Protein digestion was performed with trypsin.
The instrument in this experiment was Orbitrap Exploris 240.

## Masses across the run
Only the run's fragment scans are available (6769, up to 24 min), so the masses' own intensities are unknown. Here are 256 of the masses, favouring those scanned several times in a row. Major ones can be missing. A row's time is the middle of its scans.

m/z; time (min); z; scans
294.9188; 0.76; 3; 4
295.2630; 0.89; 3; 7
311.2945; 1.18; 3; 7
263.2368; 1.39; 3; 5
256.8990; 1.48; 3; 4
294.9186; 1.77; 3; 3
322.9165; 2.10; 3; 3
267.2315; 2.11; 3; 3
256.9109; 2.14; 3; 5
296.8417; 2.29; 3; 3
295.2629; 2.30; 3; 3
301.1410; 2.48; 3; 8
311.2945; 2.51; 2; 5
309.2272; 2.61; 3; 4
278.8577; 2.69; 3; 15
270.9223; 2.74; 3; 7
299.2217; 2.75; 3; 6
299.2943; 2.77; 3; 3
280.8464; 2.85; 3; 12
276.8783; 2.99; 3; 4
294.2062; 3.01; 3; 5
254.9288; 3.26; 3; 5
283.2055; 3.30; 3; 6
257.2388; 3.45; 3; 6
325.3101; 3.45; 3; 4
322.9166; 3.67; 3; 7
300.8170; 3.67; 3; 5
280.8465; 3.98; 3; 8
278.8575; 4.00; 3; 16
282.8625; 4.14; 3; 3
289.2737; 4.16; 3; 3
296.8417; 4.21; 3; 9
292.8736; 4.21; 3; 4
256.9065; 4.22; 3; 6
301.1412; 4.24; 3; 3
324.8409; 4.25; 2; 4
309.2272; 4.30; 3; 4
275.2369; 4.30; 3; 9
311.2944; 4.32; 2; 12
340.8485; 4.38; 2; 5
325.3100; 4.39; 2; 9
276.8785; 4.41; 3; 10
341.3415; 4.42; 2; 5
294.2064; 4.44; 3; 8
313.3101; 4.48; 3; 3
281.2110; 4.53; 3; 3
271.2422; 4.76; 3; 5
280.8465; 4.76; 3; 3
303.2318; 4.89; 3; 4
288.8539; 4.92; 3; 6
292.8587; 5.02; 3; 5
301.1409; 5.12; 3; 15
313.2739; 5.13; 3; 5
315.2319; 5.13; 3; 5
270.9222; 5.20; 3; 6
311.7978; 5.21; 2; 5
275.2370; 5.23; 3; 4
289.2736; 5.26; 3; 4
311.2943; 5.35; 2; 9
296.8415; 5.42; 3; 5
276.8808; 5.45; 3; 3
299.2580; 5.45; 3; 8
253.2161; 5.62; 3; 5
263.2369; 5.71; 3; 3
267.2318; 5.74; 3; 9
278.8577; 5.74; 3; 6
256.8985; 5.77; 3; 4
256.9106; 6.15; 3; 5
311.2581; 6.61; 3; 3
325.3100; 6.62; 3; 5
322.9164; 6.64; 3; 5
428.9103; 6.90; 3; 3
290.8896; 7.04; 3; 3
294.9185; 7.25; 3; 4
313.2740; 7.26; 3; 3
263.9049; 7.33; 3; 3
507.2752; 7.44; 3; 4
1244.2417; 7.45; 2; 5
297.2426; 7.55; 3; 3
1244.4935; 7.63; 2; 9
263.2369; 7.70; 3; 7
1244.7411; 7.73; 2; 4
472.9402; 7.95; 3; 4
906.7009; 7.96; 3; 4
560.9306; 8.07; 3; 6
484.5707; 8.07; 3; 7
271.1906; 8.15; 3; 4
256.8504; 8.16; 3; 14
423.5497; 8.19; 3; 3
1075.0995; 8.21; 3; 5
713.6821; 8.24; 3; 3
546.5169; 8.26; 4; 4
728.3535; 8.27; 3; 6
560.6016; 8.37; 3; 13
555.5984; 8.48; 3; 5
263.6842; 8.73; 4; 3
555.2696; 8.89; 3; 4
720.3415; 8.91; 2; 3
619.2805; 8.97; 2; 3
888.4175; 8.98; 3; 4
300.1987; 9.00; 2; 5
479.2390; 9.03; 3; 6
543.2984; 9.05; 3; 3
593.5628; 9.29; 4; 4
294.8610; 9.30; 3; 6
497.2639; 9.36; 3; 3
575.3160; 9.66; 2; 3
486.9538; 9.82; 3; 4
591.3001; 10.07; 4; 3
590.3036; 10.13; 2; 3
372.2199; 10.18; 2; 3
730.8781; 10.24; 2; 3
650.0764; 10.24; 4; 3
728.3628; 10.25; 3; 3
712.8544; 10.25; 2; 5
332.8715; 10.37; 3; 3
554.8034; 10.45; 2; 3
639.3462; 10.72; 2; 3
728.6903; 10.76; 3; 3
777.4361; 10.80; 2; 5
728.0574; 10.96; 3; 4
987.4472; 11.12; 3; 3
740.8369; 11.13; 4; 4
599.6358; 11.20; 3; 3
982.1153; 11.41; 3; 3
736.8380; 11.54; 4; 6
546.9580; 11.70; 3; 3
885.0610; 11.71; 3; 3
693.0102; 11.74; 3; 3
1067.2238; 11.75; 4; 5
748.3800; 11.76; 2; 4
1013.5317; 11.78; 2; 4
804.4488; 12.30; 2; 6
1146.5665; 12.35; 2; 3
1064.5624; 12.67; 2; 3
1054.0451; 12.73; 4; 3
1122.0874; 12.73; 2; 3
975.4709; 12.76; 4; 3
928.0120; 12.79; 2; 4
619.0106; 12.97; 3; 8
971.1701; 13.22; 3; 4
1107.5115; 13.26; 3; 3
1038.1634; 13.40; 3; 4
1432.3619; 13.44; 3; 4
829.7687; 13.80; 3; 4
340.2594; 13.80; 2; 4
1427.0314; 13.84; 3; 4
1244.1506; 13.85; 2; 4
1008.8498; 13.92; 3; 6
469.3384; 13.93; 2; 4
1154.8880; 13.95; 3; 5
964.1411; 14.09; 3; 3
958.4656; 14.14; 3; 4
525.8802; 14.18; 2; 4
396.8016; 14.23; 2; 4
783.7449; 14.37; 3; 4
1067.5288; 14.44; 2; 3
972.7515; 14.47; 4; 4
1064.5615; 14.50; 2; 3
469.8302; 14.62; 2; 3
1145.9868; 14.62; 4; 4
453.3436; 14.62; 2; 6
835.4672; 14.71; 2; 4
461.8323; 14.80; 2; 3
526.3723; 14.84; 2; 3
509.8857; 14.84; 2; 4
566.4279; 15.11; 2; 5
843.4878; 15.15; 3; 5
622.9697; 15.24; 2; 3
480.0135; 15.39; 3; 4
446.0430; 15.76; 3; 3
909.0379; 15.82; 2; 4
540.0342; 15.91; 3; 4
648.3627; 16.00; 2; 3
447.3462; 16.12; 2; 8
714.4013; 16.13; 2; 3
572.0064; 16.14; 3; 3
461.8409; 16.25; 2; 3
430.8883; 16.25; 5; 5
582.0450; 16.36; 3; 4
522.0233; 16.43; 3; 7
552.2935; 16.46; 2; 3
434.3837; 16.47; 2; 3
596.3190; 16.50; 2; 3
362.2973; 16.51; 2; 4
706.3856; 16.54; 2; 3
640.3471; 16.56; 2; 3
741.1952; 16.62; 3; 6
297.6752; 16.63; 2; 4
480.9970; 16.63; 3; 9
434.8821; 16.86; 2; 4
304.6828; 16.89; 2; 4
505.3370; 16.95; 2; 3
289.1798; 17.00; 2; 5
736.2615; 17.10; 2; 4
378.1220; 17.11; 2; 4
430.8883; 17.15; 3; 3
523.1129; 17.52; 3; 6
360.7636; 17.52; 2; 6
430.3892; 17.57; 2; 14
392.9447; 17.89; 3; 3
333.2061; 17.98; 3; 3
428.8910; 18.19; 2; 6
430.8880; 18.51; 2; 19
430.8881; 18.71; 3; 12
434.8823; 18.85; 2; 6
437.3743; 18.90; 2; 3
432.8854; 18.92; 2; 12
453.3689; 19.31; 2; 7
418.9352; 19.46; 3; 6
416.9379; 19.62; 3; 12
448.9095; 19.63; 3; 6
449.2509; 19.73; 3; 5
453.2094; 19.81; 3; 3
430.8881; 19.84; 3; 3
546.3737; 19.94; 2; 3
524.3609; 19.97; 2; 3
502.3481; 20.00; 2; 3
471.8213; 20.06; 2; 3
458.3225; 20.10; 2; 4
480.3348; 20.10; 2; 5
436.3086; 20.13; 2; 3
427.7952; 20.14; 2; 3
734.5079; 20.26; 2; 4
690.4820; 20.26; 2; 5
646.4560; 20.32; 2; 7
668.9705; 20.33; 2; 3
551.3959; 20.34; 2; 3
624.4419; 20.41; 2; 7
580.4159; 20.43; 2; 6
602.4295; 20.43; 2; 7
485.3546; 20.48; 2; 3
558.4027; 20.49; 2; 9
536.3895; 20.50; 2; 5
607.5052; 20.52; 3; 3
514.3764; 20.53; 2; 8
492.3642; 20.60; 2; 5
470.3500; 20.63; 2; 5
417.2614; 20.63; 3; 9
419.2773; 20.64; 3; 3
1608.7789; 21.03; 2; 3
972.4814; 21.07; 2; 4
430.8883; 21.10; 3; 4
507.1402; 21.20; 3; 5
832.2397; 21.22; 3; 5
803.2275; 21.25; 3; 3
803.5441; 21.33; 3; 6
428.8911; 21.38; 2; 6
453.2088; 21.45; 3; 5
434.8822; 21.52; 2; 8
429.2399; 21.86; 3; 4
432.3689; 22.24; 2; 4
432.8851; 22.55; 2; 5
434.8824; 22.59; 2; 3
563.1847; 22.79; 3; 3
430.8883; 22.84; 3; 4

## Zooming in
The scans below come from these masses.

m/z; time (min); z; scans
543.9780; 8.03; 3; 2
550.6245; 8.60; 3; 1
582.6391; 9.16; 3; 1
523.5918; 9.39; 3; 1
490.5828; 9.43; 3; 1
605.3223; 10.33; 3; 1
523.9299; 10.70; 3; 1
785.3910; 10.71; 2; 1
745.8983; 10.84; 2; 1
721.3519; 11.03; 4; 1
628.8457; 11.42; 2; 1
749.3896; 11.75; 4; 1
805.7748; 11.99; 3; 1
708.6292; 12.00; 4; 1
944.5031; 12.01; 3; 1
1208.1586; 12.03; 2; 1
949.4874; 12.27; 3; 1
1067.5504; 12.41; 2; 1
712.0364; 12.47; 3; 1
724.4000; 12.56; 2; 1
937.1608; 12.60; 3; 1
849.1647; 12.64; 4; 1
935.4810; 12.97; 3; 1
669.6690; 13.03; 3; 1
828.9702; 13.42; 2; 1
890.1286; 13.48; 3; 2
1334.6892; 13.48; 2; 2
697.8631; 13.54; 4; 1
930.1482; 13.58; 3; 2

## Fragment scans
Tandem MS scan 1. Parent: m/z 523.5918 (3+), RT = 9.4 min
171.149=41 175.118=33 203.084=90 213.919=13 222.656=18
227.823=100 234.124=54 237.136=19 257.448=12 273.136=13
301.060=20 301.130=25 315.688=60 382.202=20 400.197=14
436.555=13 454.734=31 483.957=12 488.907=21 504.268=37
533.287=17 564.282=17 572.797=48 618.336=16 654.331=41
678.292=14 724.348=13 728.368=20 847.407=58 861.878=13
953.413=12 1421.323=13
Assigned peaks:
mz,ion
175.118,y1
222.656,y3(2+)
234.124,a2
315.688,y5(2+)
382.202,y9(3+)
400.197,int(YHV)
436.555,y10(3+)
454.734,y7(2+)
504.268,y8(2+)
564.282,y9-NH3(2+)
572.797,y9(2+)
654.331,y10(2+)
728.368,y6-NH3
Sequences that fit:
1. NFYHVYDGELRR: very high

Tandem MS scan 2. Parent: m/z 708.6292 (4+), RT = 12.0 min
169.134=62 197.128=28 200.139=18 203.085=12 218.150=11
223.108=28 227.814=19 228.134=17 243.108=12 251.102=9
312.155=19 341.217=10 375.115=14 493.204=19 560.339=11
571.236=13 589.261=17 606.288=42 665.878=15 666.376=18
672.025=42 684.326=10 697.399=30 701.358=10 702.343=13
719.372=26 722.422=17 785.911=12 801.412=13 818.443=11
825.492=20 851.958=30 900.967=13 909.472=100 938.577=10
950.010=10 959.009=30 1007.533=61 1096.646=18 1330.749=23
Assigned peaks:
mz,ion
169.134,int(VP-CO)
197.128,int(VP)
200.139,y2-H2O
218.150,y2
223.108,a2
228.134,int(NI)
243.108,int(QN)
251.102,b2
312.155,int(PVD)
341.217,int(NIL)
375.115,int(DGSD)
493.204,b4
560.339,y6
571.236,int(PVDGSD)
589.261,b5-NH3
606.288,b5
665.878,y13(2+)
666.376,y13(2+) iso1
672.025,y20(3+)
697.399,y7
701.358,b6-H2O
702.343,b6-NH3
719.372,b6
722.422,y14(2+)
801.412,b7-NH3
818.443,b7
825.492,y8
851.958,y17(2+)
900.967,y18-NH3(2+)
909.472,y18(2+)
938.577,y9
950.010,y19-H2O(2+)
959.009,y19(2+)
1007.533,y20(2+)
1096.646,y11
1330.749,y13
Sequences that fit:
1. SYQNILVPVDGSDISFSAIKHAASIAK: very high

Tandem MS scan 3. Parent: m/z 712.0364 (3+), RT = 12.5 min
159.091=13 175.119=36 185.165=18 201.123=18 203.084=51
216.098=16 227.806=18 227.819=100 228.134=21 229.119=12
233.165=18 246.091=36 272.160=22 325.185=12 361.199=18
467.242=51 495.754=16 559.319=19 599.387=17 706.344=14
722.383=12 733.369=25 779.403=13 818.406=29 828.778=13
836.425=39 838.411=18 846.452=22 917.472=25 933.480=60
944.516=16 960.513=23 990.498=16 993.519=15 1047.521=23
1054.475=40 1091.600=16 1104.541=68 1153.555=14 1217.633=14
Assigned peaks:
mz,ion
175.119,y1
201.123,int(DL-CO)
216.098,b2
228.134,int(IGG)
229.119,int(DL)
467.242,y9(2+)
495.754,y10(2+)
559.319,y5
722.383,y6
779.403,y7
818.406,b7
836.425,y8
917.472,b8
933.480,y9
990.498,y10
1047.521,y11
1104.541,y12
1217.633,y13
Sequences that fit:
1. SQQFDLVVIGGGPGGYEAAIR: very high

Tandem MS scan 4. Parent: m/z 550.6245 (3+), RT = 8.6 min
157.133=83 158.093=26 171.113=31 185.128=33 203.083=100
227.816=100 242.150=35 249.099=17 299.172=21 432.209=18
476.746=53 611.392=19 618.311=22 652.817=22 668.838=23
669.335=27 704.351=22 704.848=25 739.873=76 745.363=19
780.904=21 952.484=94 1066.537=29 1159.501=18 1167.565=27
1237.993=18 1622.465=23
Assigned peaks:
mz,ion
157.133,a2
158.093,y1-NH3
185.128,b2
299.172,b3
476.746,y8(2+)
780.904,y14-H2O(2+)
952.484,y8
1066.537,y9
1167.565,y10
Sequences that fit:
1. ALNAITNPSTNSYKR: high

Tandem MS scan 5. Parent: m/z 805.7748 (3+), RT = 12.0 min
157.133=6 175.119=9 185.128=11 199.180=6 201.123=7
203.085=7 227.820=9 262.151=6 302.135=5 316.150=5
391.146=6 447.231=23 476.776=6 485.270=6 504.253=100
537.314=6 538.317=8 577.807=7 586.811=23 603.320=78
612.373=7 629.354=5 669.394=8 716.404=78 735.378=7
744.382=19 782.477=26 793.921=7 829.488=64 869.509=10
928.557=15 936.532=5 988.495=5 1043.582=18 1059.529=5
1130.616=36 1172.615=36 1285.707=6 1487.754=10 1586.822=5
Assigned peaks:
mz,ion
157.133,a2
175.119,y1
185.128,b2
201.123,int(LS)
262.151,y2
302.135,int(SDV)
316.150,int(SDI)
391.146,int(STSD)
447.231,y4
476.776,b10-H2O(2+)
504.253,y5
577.807,b12-H2O(2+)
586.811,b12(2+)
603.320,y6
612.373,b6
669.394,b7
716.404,y7
735.378,b15-H2O(2+)
744.382,b15(2+)
782.477,b8
793.921,b16(2+)
829.488,y8
869.509,b9
928.557,y9
1043.582,y10
1130.616,y11
1172.615,b12
1285.707,b13
1487.754,b15
1586.822,b16
Sequences that fit:
1. IALKDAGLSTSDISDVILVGGQSR: very high

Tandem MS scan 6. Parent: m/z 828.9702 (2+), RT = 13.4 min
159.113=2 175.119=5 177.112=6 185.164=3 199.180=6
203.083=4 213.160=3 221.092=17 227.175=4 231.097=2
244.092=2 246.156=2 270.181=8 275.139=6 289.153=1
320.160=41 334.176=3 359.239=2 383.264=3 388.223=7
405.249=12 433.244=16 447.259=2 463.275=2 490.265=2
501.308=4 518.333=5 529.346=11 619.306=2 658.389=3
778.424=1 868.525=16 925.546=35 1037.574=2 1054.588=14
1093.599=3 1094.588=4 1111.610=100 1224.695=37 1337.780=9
Assigned peaks:
mz,ion
175.119,y1
185.164,int(VL-CO)
199.180,int(LI-CO)
203.083,b2-H2O
213.160,int(VL)
221.092,b2
227.175,int(LI)
244.092,int(GEG)
246.156,y2
270.181,int(GVL)
320.160,b3
359.239,y3
383.264,int(GVLI)
405.249,a4
433.244,b4
463.275,y9(2+)
529.346,y5
658.389,y6
868.525,y8
925.546,y9
1054.588,y10
1093.599,y11-H2O
1094.588,y11-NH3
1111.610,y11
1224.695,y12
1337.780,y13
Sequences that fit:
1. YGVLIGEGPLEGLLAR: very high

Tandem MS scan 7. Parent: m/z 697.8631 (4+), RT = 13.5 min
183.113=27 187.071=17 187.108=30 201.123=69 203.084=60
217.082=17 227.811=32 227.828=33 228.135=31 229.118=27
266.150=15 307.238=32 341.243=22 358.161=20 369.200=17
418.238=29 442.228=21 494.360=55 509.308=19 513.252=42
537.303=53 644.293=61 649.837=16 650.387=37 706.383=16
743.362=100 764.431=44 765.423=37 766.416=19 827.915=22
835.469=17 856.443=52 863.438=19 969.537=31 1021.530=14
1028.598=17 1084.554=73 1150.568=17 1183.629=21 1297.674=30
Assigned peaks:
mz,ion
187.071,int(AD)
201.123,a2
228.135,int(LN)
229.118,b2
266.150,int(PPA)
358.161,int(DEL)
369.200,y3
442.228,int(LNVD)
513.252,y5
537.303,int(PPATGI)
644.293,y6
743.362,y7
765.423,b8
827.915,y15(2+)
856.443,y8
863.438,y16(2+)
969.537,y9
1084.554,y10
1183.629,y11
1297.674,y12
Sequences that fit:
1. EVPPATGILNAADELNVDLIVMGSHGR: very high

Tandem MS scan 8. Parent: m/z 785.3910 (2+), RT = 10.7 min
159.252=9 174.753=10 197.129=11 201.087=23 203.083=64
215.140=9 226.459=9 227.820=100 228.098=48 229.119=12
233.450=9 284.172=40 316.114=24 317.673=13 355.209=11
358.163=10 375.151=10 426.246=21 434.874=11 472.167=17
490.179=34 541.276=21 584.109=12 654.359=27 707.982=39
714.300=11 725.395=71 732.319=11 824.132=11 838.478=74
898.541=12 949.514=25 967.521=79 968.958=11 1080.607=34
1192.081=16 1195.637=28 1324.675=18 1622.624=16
Assigned peaks:
mz,ion
201.087,int(AE)
228.098,b3-H2O
229.119,int(DI)
284.172,y2
316.114,int(AED)
355.209,y3
358.163,int(EDI)
375.151,b4
426.246,y4
472.167,b5-H2O
490.179,b5
541.276,y5
654.359,y6
714.300,b7-H2O
725.395,y7
838.478,y8
949.514,y9-H2O
967.521,y9
1080.607,y10
1195.637,y11
1324.675,y12
Sequences that fit:
1. SSAEDIELALDAAHK: very high

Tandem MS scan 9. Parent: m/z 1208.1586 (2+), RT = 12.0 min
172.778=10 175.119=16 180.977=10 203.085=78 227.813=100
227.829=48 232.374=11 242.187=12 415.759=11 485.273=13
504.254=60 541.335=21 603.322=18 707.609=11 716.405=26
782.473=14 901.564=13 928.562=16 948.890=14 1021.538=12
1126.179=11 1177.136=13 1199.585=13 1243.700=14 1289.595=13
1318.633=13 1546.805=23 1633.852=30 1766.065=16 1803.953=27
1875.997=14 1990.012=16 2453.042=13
Same neutral mass as scan 5, at another charge and at about the same time. Recurring here: scan 5's b8, y1, y5, y6, y7 and y9.
Assigned peaks:
mz,ion
175.119,y1
504.254,y5
541.335,b5
603.322,y6
716.405,y7
782.473,b8
928.562,y9
1243.700,y12
1546.805,y15
1633.852,y16
1803.953,y18
1990.012,y20
Sequences that fit:
1. IALKDAGLSTSDISDVILVGGQSR: high

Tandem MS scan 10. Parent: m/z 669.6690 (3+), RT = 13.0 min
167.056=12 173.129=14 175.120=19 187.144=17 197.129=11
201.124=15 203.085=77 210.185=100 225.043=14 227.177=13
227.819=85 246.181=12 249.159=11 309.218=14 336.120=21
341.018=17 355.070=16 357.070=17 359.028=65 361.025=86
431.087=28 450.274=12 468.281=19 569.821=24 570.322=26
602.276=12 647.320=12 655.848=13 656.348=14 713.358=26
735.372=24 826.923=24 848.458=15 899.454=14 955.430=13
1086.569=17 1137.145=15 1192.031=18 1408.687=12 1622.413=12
Assigned peaks:
mz,ion
336.120,b3
735.372,y7
848.458,y8
1086.569,y10
Sequences that fit:
1. GDYILLDMTHLGADTIMK: low

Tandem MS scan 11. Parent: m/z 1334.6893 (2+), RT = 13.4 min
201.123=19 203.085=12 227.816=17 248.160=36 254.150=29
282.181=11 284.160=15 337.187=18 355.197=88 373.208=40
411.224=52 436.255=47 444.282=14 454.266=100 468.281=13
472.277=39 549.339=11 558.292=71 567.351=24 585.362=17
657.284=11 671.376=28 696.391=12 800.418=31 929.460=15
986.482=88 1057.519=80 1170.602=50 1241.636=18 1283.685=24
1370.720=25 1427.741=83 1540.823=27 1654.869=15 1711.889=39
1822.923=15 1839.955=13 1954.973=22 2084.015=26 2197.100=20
Assigned peaks:
mz,ion
201.123,int(TV)
248.160,y2
254.150,b3-H2O
355.197,b4-H2O
373.208,b4
411.224,y3
444.282,a5
454.266,b5-H2O
472.277,b5
558.292,y4
567.351,b6-H2O
585.362,b6
671.376,y5
696.391,b7-H2O
800.418,y6
929.460,y7
986.482,y8
1057.519,y9
1170.602,y10
1241.636,b12
1283.685,y11
1370.720,y12
1427.741,y13
1540.823,y14
1654.869,y15
1711.889,y16
1822.923,y17-NH3
1839.955,y17
1954.973,y18
2084.015,y19
2197.100,y20
Sequences that fit:
1. ATVTVIEDQGNLGSLLAGEEIFYTK: very high

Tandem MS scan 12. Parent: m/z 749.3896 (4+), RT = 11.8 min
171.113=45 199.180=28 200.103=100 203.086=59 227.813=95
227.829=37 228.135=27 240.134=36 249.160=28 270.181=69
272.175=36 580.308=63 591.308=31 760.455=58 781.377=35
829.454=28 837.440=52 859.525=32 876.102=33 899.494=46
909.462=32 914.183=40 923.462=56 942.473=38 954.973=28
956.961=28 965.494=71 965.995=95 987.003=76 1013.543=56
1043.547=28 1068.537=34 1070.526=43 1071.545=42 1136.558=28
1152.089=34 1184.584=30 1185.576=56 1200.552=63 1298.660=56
Assigned peaks:
mz,ion
171.113,b2
228.135,int(GIG)
270.181,b3
580.308,y6
837.440,y9
876.102,y24(3+)
965.494,b17(2+)
965.995,b17(2+) iso1
Sequences that fit:
1. GLVVPVLRDTDRMNYAEVESGIGAYAAK: low

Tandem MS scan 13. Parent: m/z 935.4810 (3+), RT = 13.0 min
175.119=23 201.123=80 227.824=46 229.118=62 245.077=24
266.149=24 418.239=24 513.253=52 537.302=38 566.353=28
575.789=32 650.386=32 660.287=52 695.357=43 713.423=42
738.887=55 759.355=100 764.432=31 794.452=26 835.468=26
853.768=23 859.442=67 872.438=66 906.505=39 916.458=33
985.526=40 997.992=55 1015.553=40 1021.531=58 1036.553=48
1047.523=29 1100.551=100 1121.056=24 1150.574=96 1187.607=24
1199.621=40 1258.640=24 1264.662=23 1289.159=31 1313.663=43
Relative to scan 7, the neutral mass is about 16.00 Da heavier. Recurring here: scan 7's b2 and y5. Moved by the same mass: that scan's y6 to 660.287, y7 to 759.355, y8 to 872.438, y9 to 985.526, y10 to 1100.551.
Assigned peaks:
mz,ion
175.119,y1
201.123,a2
229.118,b2
266.149,int(PPA)
513.253,y5
537.302,int(PPATGI)
660.287,y6
695.357,y7-CH4SO
759.355,y7
859.442,y25(3+)
872.438,y8
985.526,y9
1036.553,y10-CH4SO
1100.551,y10
1199.621,y11
1313.663,y12
Sequences that fit:
1. EVPPATGILNAADELNVDLIVM(+15.99)GSHGR: high

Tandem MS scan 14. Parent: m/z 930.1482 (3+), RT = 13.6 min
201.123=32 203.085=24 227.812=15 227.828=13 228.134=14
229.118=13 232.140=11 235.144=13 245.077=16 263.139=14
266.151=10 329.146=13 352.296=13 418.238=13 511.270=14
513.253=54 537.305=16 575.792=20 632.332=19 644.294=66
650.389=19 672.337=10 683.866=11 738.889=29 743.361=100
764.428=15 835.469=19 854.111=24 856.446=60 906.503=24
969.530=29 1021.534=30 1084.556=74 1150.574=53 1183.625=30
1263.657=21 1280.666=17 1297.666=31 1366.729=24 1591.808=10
Same neutral mass as scan 7, at another charge and at about the same time. The peaks in common include scan 7's y5, y6, y7, y8, y9, y10, y11 and y12.
Assigned peaks:
mz,ion
201.123,a2
228.134,int(LN)
229.118,b2
232.140,y2
245.077,int(DE)
266.151,int(PPA)
329.146,int(NVD)
513.253,y5
537.305,int(PPATGI)
644.294,y6
743.361,y7
854.111,y25(3+)
856.446,y8
969.530,y9
1084.556,y10
1183.625,y11
1280.666,y25(2+)
1297.666,y12
Sequences that fit:
1. EVPPATGILNAADELNVDLIVMGSHGR: high

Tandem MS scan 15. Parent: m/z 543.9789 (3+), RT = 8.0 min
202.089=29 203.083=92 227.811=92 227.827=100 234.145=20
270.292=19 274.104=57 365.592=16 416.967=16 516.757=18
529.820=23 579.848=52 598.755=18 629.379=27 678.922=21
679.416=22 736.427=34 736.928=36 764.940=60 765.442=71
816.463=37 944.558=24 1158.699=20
Assigned peaks:
mz,ion
234.145,y2
274.104,b3
579.848,y10(2+)
629.379,y11(2+)
678.922,y12(2+)
736.427,y13(2+)
736.928,y13(2+) iso1
764.940,y14(2+)
765.442,y14(2+) iso1
816.463,y7
944.558,y8
1158.699,y10
Sequences that fit:
1. TGDVVTIKESRPISK: very high

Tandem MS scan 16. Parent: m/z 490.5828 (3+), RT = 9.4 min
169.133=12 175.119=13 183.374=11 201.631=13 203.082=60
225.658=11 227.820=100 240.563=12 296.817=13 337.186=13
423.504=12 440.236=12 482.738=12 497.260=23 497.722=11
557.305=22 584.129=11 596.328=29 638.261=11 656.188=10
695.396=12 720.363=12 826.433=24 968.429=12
Assigned peaks:
mz,ion
175.119,y1
440.236,y3
497.260,y4
596.328,y5
695.396,y6
826.433,y7
Sequences that fit:
1. FN(+0.98)GQPVMVVGQHR: high

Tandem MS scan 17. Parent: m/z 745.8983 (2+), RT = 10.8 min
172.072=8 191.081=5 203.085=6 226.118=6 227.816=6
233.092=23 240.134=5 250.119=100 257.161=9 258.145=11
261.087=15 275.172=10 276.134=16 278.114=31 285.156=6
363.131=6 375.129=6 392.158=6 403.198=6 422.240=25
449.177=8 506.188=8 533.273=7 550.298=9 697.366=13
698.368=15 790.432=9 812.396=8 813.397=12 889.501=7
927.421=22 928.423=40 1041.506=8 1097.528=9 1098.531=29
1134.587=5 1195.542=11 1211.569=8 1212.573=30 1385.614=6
Assigned peaks:
mz,ion
226.118,b3-H2O
790.432,y8
889.501,y9
1134.587,y11
Sequences that fit:
1. AATLNMVITETGAAK: low
Another precursor seems to contribute: NYNGIDDFQFQK (2+, m/z 744.84): y2 275.172, b2 278.114, b3 392.158, y3 422.240, b4 449.177, y4 550.298, y5 697.366, y6 812.396, y7 927.421, y9 1097.528, y10 1211.569

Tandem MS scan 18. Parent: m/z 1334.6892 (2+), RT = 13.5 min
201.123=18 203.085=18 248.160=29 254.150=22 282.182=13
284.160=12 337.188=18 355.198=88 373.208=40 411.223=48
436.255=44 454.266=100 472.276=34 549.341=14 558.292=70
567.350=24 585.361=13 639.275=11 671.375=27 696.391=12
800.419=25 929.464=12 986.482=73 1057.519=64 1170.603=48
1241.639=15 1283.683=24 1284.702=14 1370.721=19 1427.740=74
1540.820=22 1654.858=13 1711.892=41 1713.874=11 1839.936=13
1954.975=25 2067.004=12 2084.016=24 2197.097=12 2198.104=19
The same precursor as scan 11 and at about the same time. Shared peaks include that scan's y13, y14, y15, y16, y17, y18, y19 and y20.
Assigned peaks:
mz,ion
201.123,int(TV)
248.160,y2
254.150,b3-H2O
355.198,b4-H2O
373.208,b4
411.223,y3
454.266,b5-H2O
472.276,b5
558.292,y4
567.350,b6-H2O
585.361,b6
671.375,y5
696.391,b7-H2O
800.419,y6
929.464,y7
986.482,y8
1057.519,y9
1170.603,y10
1241.639,b12
1283.683,y11
1370.721,y12
1427.740,y13
1540.820,y14
1654.858,y15
1711.892,y16
1839.936,y17
1954.975,y18
2067.004,y19-NH3
2084.016,y19
2197.097,y20
2198.104,y20 iso1
Sequences that fit:
1. ATVTVIEDQGNLGSLLAGEEIFYTK: very high

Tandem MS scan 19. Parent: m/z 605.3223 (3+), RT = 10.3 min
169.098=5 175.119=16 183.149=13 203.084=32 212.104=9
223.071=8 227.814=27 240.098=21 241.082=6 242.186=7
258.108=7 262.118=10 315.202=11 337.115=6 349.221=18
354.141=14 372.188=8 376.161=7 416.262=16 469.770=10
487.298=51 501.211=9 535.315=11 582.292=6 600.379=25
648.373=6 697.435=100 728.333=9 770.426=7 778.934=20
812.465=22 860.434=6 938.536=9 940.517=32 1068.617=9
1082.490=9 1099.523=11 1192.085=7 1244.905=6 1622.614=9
Assigned peaks:
mz,ion
175.119,y1
240.098,b2-H2O
241.082,b2-NH3
242.186,int(LK)
258.108,b2
262.118,int(NF)
349.221,y6(2+)
354.141,b3-H2O
372.188,int(KQD)
376.161,int(NFN)
416.262,y3
487.298,y4
501.211,b4-H2O
600.379,y5
648.373,y11(2+)
697.435,y6
728.333,b6-H2O
778.934,y13(2+)
812.465,y7
940.517,y8
1068.617,y9
1099.523,b9-H2O
Sequences that fit:
1. EQNFNLKQDPLALQR: very high

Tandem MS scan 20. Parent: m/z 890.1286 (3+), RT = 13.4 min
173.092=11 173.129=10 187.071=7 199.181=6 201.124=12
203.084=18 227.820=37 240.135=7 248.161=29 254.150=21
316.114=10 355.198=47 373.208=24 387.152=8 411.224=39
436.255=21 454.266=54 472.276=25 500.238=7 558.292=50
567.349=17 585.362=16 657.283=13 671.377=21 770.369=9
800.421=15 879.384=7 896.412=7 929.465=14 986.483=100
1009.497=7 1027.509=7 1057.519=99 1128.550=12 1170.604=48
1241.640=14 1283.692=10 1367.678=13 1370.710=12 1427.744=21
Same neutral mass as scan 11, at another charge and at about the same time. Recurring here: that scan's y6, y7, y8, y9, y10, y11, y12 and y13.
Assigned peaks:
mz,ion
173.092,b2
173.129,int(TV-CO)
187.071,int(GE)
201.124,int(TV)
248.161,y2
254.150,b3-H2O
316.114,int(GEE)
355.198,b4-H2O
373.208,b4
387.152,int(AGEE)
411.224,y3
454.266,b5-H2O
472.276,b5
558.292,y4
567.349,b6-H2O
585.362,b6
671.377,y5
800.421,y6
929.465,y7
986.483,y8
1057.519,y9
1128.550,b11
1170.604,y10
1241.640,b12
1283.692,y11
1367.678,b14-H2O
1370.710,y12
1427.744,y13
Sequences that fit:
1. ATVTVIEDQGNLGSLLAGEEIFYTK: very high

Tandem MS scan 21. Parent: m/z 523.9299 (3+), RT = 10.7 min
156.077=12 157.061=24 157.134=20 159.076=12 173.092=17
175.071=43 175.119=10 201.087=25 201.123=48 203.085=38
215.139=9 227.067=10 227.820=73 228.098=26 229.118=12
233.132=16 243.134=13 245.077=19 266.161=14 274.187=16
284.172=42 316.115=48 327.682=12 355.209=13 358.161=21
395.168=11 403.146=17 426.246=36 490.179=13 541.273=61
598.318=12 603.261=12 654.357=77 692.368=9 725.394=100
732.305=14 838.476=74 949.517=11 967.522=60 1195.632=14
Same neutral mass as scan 8, in a different charge state and at about the same time. Recurring here: scan 8's y3, y4, y5, y6, y7, y8, y9 and y11.
Assigned peaks:
mz,ion
157.061,b2-H2O
159.076,int(SA)
173.092,int(AE-CO)
175.071,b2
201.087,int(AE)
201.123,int(DI-CO)
215.139,int(IE-CO)
227.067,int(ED-H2O)
228.098,b3-H2O
229.118,int(DI)
243.134,int(IE)
245.077,int(ED)
266.161,y2-H2O
284.172,y2
316.115,int(AED)
327.682,y6(2+)
355.209,y3
358.161,int(EDI)
395.168,int(DAAH)
403.146,int(SAED)
426.246,y4
490.179,b5
541.273,y5
598.318,y11(2+)
603.261,b6
654.357,y6
725.394,y7
732.305,b7
838.476,y8
949.517,y9-H2O
967.522,y9
1195.632,y11
Sequences that fit:
1. SSAEDIELALDAAHK: very high

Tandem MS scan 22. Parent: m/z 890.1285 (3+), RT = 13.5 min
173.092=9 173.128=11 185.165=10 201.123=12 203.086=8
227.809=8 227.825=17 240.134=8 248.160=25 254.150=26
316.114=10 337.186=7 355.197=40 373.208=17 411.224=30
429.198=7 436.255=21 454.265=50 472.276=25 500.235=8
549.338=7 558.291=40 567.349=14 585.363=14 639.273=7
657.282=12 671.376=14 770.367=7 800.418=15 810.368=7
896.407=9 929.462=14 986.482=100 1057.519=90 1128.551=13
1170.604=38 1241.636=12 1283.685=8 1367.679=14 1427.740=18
The same neutral mass as scan 18, at another charge and at about the same time. Shared peaks include scan 18's y5, y6, y7, y8, y9, y10, y11 and y13.
Assigned peaks:
mz,ion
173.092,b2
173.128,int(TV-CO)
201.123,int(TV)
248.160,y2
254.150,b3-H2O
316.114,int(GEE)
355.197,b4-H2O
373.208,b4
411.224,y3
429.198,int(GEEI)
454.265,b5-H2O
472.276,b5
558.291,y4
567.349,b6-H2O
585.363,b6
671.376,y5
800.418,y6
929.462,y7
986.482,y8
1057.519,y9
1128.551,b11
1170.604,y10
1241.636,b12
1283.685,y11
1367.679,b14-H2O
1427.740,y13
Sequences that fit:
1. ATVTVIEDQGNLGSLLAGEEIFYTK: very high

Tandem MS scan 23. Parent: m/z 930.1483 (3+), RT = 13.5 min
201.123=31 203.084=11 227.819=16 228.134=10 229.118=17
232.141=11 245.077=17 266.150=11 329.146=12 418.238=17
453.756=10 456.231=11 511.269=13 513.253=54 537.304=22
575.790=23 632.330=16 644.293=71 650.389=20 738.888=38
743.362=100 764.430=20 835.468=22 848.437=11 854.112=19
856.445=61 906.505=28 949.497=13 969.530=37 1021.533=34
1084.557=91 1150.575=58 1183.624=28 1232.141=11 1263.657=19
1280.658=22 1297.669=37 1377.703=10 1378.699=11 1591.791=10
The same neutral mass as scan 7, in a different charge state and at about the same time. Shared peaks include that scan's y5, y6, y7, y8, y9, y10, y11 and y12.
Assigned peaks:
mz,ion
201.123,a2
228.134,int(LN)
229.118,b2
232.141,y2
245.077,int(DE)
266.150,int(PPA)
329.146,int(NVD)
456.231,y4
513.253,y5
537.304,int(PPATGI)
644.293,y6
743.362,y7
854.112,y25(3+)
856.445,y8
969.530,y9
1084.557,y10
1183.624,y11
1232.141,y24(2+)
1280.658,y25(2+)
1297.669,y12
Sequences that fit:
1. EVPPATGILNAADELNVDLIVMGSHGR: very high

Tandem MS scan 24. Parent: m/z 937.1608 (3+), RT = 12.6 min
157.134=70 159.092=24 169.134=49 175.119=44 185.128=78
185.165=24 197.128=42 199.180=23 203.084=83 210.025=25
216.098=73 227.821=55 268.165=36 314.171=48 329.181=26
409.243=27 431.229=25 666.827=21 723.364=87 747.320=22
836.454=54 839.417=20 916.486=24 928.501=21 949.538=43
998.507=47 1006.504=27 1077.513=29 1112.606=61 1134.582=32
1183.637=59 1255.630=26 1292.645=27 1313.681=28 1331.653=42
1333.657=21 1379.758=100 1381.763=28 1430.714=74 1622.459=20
Assigned peaks:
mz,ion
157.134,a2
169.134,int(VP-CO)
185.128,b2
197.128,int(VP)
268.165,int(PVA)
314.171,b3
409.243,y3
431.229,int(PVAY)
723.364,y6
836.454,y7
949.538,y8
1112.606,y9
1183.637,y10
1331.653,b13
1379.758,y12
1430.714,b14
Sequences that fit:
1. AIEMVTSAVGDKEVPVAYLLGEQYVK: high

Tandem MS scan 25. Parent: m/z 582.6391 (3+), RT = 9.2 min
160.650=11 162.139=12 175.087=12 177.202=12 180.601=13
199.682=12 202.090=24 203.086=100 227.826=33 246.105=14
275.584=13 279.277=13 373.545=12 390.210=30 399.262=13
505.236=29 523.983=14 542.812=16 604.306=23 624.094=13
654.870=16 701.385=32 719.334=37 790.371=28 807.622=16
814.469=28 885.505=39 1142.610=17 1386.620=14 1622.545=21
Assigned peaks:
mz,ion
390.210,y4
505.236,y5
604.306,y6
701.385,b7
719.334,y7
790.371,y8
814.469,b8
885.505,b9
1142.610,b12
Sequences that fit:
1. KALTETGIAAADVDGTGR: high

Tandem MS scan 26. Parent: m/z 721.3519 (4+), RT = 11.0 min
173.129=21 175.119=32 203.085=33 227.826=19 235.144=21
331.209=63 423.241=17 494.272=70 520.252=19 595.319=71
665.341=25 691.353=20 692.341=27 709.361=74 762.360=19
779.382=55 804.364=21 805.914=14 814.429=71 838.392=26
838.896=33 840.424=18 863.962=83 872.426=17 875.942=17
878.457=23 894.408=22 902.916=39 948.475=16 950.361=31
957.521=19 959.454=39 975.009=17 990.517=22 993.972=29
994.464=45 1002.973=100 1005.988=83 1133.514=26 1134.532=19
Assigned peaks:
mz,ion
175.119,y1
331.209,y3
423.241,b3
494.272,y4
520.252,b4-NH3
595.319,y5
665.341,b5
691.353,y6-H2O
692.341,y6-NH3
709.361,y6
762.360,b6-NH3
779.382,b6
838.392,y15(2+)
838.896,y15(2+) iso1
872.426,y7
878.457,b7
894.408,y16-NH3(2+)
902.916,y16(2+)
948.475,b17(2+)
959.454,y17(2+)
993.972,y18-H2O(2+)
994.464,y18-NH3(2+)
1002.973,y18(2+)
1005.988,b18(2+)
Sequences that fit:
1. KFFNQNVSLEGRVGFGDDYNTYGVR: very high

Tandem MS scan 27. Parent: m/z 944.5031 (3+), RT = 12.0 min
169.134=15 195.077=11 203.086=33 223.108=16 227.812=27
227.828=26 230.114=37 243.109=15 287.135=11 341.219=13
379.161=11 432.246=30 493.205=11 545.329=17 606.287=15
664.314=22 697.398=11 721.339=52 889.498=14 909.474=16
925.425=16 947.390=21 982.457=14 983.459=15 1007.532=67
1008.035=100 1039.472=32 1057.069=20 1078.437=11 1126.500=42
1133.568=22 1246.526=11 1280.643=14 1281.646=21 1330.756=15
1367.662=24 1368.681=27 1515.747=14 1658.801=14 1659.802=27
Same neutral mass as scan 2, at another charge and at about the same time. The peaks in common include that scan's b4, b5, y7, y13, y18(2+) and y20(2+).
Assigned peaks:
mz,ion
223.108,a2
379.161,b3
493.205,b4
606.287,b5
697.398,y7
909.474,y18(2+)
1007.532,y20(2+)
1008.035,y20(2+) iso1
1057.069,y21(2+)
1330.756,y13
Sequences that fit:
1. SYQNILVPVDGSDISFSAIKHAASIAK: high

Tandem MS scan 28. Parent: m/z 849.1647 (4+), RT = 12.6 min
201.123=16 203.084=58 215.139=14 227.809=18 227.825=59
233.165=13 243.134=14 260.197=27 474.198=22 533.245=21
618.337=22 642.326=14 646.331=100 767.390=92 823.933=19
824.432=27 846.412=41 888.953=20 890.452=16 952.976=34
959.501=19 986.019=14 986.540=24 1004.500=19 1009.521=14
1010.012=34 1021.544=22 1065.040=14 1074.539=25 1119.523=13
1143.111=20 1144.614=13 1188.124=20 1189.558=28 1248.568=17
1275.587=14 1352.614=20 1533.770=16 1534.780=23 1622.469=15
Assigned peaks:
mz,ion
260.197,y2
474.198,int(PFND)
533.245,b4
618.337,a5
646.331,b5
767.390,y13(2+)
823.933,y14(2+)
824.432,y14(2+) iso1
890.452,b7
952.976,y16(2+)
1004.500,b8
1009.521,y17(2+)
1065.040,y18-NH3(2+)
1119.523,b9
1248.568,b10
1533.770,y13
1534.780,y13 iso1
Sequences that fit:
1. DRFNLPFNDEQLEELPFYRPGENSPELK: high

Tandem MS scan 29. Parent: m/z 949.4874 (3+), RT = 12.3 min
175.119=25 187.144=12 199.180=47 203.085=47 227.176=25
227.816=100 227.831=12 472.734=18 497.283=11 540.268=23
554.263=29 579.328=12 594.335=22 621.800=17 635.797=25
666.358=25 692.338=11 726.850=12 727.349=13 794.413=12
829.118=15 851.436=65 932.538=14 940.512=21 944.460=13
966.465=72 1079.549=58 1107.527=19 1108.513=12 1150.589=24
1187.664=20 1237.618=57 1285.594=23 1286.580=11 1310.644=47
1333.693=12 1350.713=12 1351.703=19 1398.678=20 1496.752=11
Assigned peaks:
mz,ion
175.119,y1
199.180,a2
227.176,b2
554.263,int(NYYL)
579.328,y4
666.358,y5
794.413,y6
851.436,y7
966.465,y8
1079.549,y9
1150.589,y10
1237.618,y11
1310.644,y22(2+)
1333.693,b11
1350.713,y12
1496.752,b12
Sequences that fit:
1. ILPLYRDGQNYYLSAIDGQSYQLR: very high

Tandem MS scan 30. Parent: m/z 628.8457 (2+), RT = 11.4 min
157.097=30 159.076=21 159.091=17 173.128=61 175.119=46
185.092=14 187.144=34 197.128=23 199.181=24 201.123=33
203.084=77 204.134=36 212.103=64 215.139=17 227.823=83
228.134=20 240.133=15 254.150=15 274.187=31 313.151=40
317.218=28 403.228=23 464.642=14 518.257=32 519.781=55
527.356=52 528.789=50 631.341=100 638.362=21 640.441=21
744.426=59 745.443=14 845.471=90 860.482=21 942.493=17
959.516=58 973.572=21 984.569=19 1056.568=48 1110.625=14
Assigned peaks:
mz,ion
157.097,int(SP-CO)
173.128,a2
175.119,y1
185.092,int(SP)
187.144,int(TL-CO)
197.128,int(TL-H2O)
201.123,b2
212.103,int(PN)
215.139,int(TL)
274.187,y2
313.151,int(PNT)
403.228,y3
518.257,y4
519.781,y9-H2O(2+)
528.789,y9(2+)
631.341,y5
744.426,y6
845.471,y7
942.493,y8-NH3
959.516,y8
1056.568,y9
Sequences that fit:
1. LSPNTLLDEVR: moderate
2. LSPNTILDEVR: very low

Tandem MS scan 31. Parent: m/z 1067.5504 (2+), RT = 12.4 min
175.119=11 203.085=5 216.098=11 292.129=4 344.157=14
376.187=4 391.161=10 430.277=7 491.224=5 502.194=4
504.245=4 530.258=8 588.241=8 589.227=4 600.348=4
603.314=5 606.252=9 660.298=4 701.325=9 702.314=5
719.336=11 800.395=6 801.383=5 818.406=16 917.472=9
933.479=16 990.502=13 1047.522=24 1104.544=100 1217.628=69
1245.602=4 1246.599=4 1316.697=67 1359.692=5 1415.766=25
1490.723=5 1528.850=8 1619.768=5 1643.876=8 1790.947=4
The same neutral mass as scan 3, at another charge and at about the same time. Shared peaks include that scan's b7, b8, y1, y9, y10, y11, y12 and y13.
Assigned peaks:
mz,ion
175.119,y1
216.098,b2
344.157,b3
376.187,int(FDL)
391.161,int(QFD)
430.277,y4
491.224,b4
504.245,int(QFDL)
588.241,b5-H2O
589.227,b5-NH3
606.252,b5
701.325,b6-H2O
702.314,b6-NH3
719.336,b6
800.395,b7-H2O
801.383,b7-NH3
818.406,b7
917.472,b8
933.479,y9
990.502,y10
1047.522,y11
1104.544,y12
1217.628,y13
1316.697,y14
1415.766,y15
1528.850,y16
1643.876,y17
1790.947,y18
Sequences that fit:
1. SQQFDLVVIGGGPGGYEAAIR: very high

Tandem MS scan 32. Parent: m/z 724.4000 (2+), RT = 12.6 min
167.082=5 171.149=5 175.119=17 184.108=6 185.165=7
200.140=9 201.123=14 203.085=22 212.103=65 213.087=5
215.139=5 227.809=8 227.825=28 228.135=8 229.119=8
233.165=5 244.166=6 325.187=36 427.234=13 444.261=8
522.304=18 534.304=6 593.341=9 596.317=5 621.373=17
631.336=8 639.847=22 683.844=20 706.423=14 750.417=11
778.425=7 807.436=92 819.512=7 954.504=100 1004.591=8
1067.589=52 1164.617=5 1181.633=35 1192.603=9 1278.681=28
Assigned peaks:
mz,ion
175.119,y1
201.123,a2
229.119,b2
522.304,y4
593.341,y5
706.423,y6
819.512,y7
1004.591,y9
Sequences that fit:
1. DLTNGQLIAYIAR: high

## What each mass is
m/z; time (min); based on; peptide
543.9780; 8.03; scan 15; TGDVVTIKESRPISK
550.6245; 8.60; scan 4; ALNAITNPSTNSYKR
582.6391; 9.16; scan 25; KALTETGIAAADVDGTGR
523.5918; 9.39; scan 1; NFYHVYDGELRR
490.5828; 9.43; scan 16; FN(+0.98)GQPVMVVGQHR
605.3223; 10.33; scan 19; EQNFNLKQDPLALQR
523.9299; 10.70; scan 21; SSAEDIELALDAAHK
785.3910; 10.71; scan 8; SSAEDIELALDAAHK
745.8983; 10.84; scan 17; AATLNMVITETGAAK (uncertain)
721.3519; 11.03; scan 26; KFFNQNVSLEGRVGFGDDYNTYGVR
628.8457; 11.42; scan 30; LSPNTLLDEVR (I or L uncertain)
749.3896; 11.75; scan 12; GLVVPVLRDTDRMNYAEVESGIGAYAAK (uncertain)
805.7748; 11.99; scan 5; IALKDAGLSTSDISDVILVGGQSR
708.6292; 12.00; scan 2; SYQNILVPVDGSDISFSAIKHAASIAK
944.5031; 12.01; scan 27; SYQNILVPVDGSDISFSAIKHAASIAK
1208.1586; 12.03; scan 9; IALKDAGLSTSDISDVILVGGQSR
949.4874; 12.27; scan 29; ILPLYRDGQNYYLSAIDGQSYQLR
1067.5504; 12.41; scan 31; SQQFDLVVIGGGPGGYEAAIR
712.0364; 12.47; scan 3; SQQFDLVVIGGGPGGYEAAIR
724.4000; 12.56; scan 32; DLTNGQLIAYIAR
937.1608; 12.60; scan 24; AIEMVTSAVGDKEVPVAYLLGEQYVK
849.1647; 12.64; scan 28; DRFNLPFNDEQLEELPFYRPGENSPELK
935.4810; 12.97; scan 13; EVPPATGILNAADELNVDLIVM(+15.99)GSHGR
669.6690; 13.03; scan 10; GDYILLDMTHLGADTIMK (uncertain)
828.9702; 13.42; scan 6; YGVLIGEGPLEGLLAR
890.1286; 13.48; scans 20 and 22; ATVTVIEDQGNLGSLLAGEEIFYTK
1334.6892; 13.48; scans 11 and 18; ATVTVIEDQGNLGSLLAGEEIFYTK
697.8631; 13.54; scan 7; EVPPATGILNAADELNVDLIVMGSHGR
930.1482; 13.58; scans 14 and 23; EVPPATGILNAADELNVDLIVMGSHGR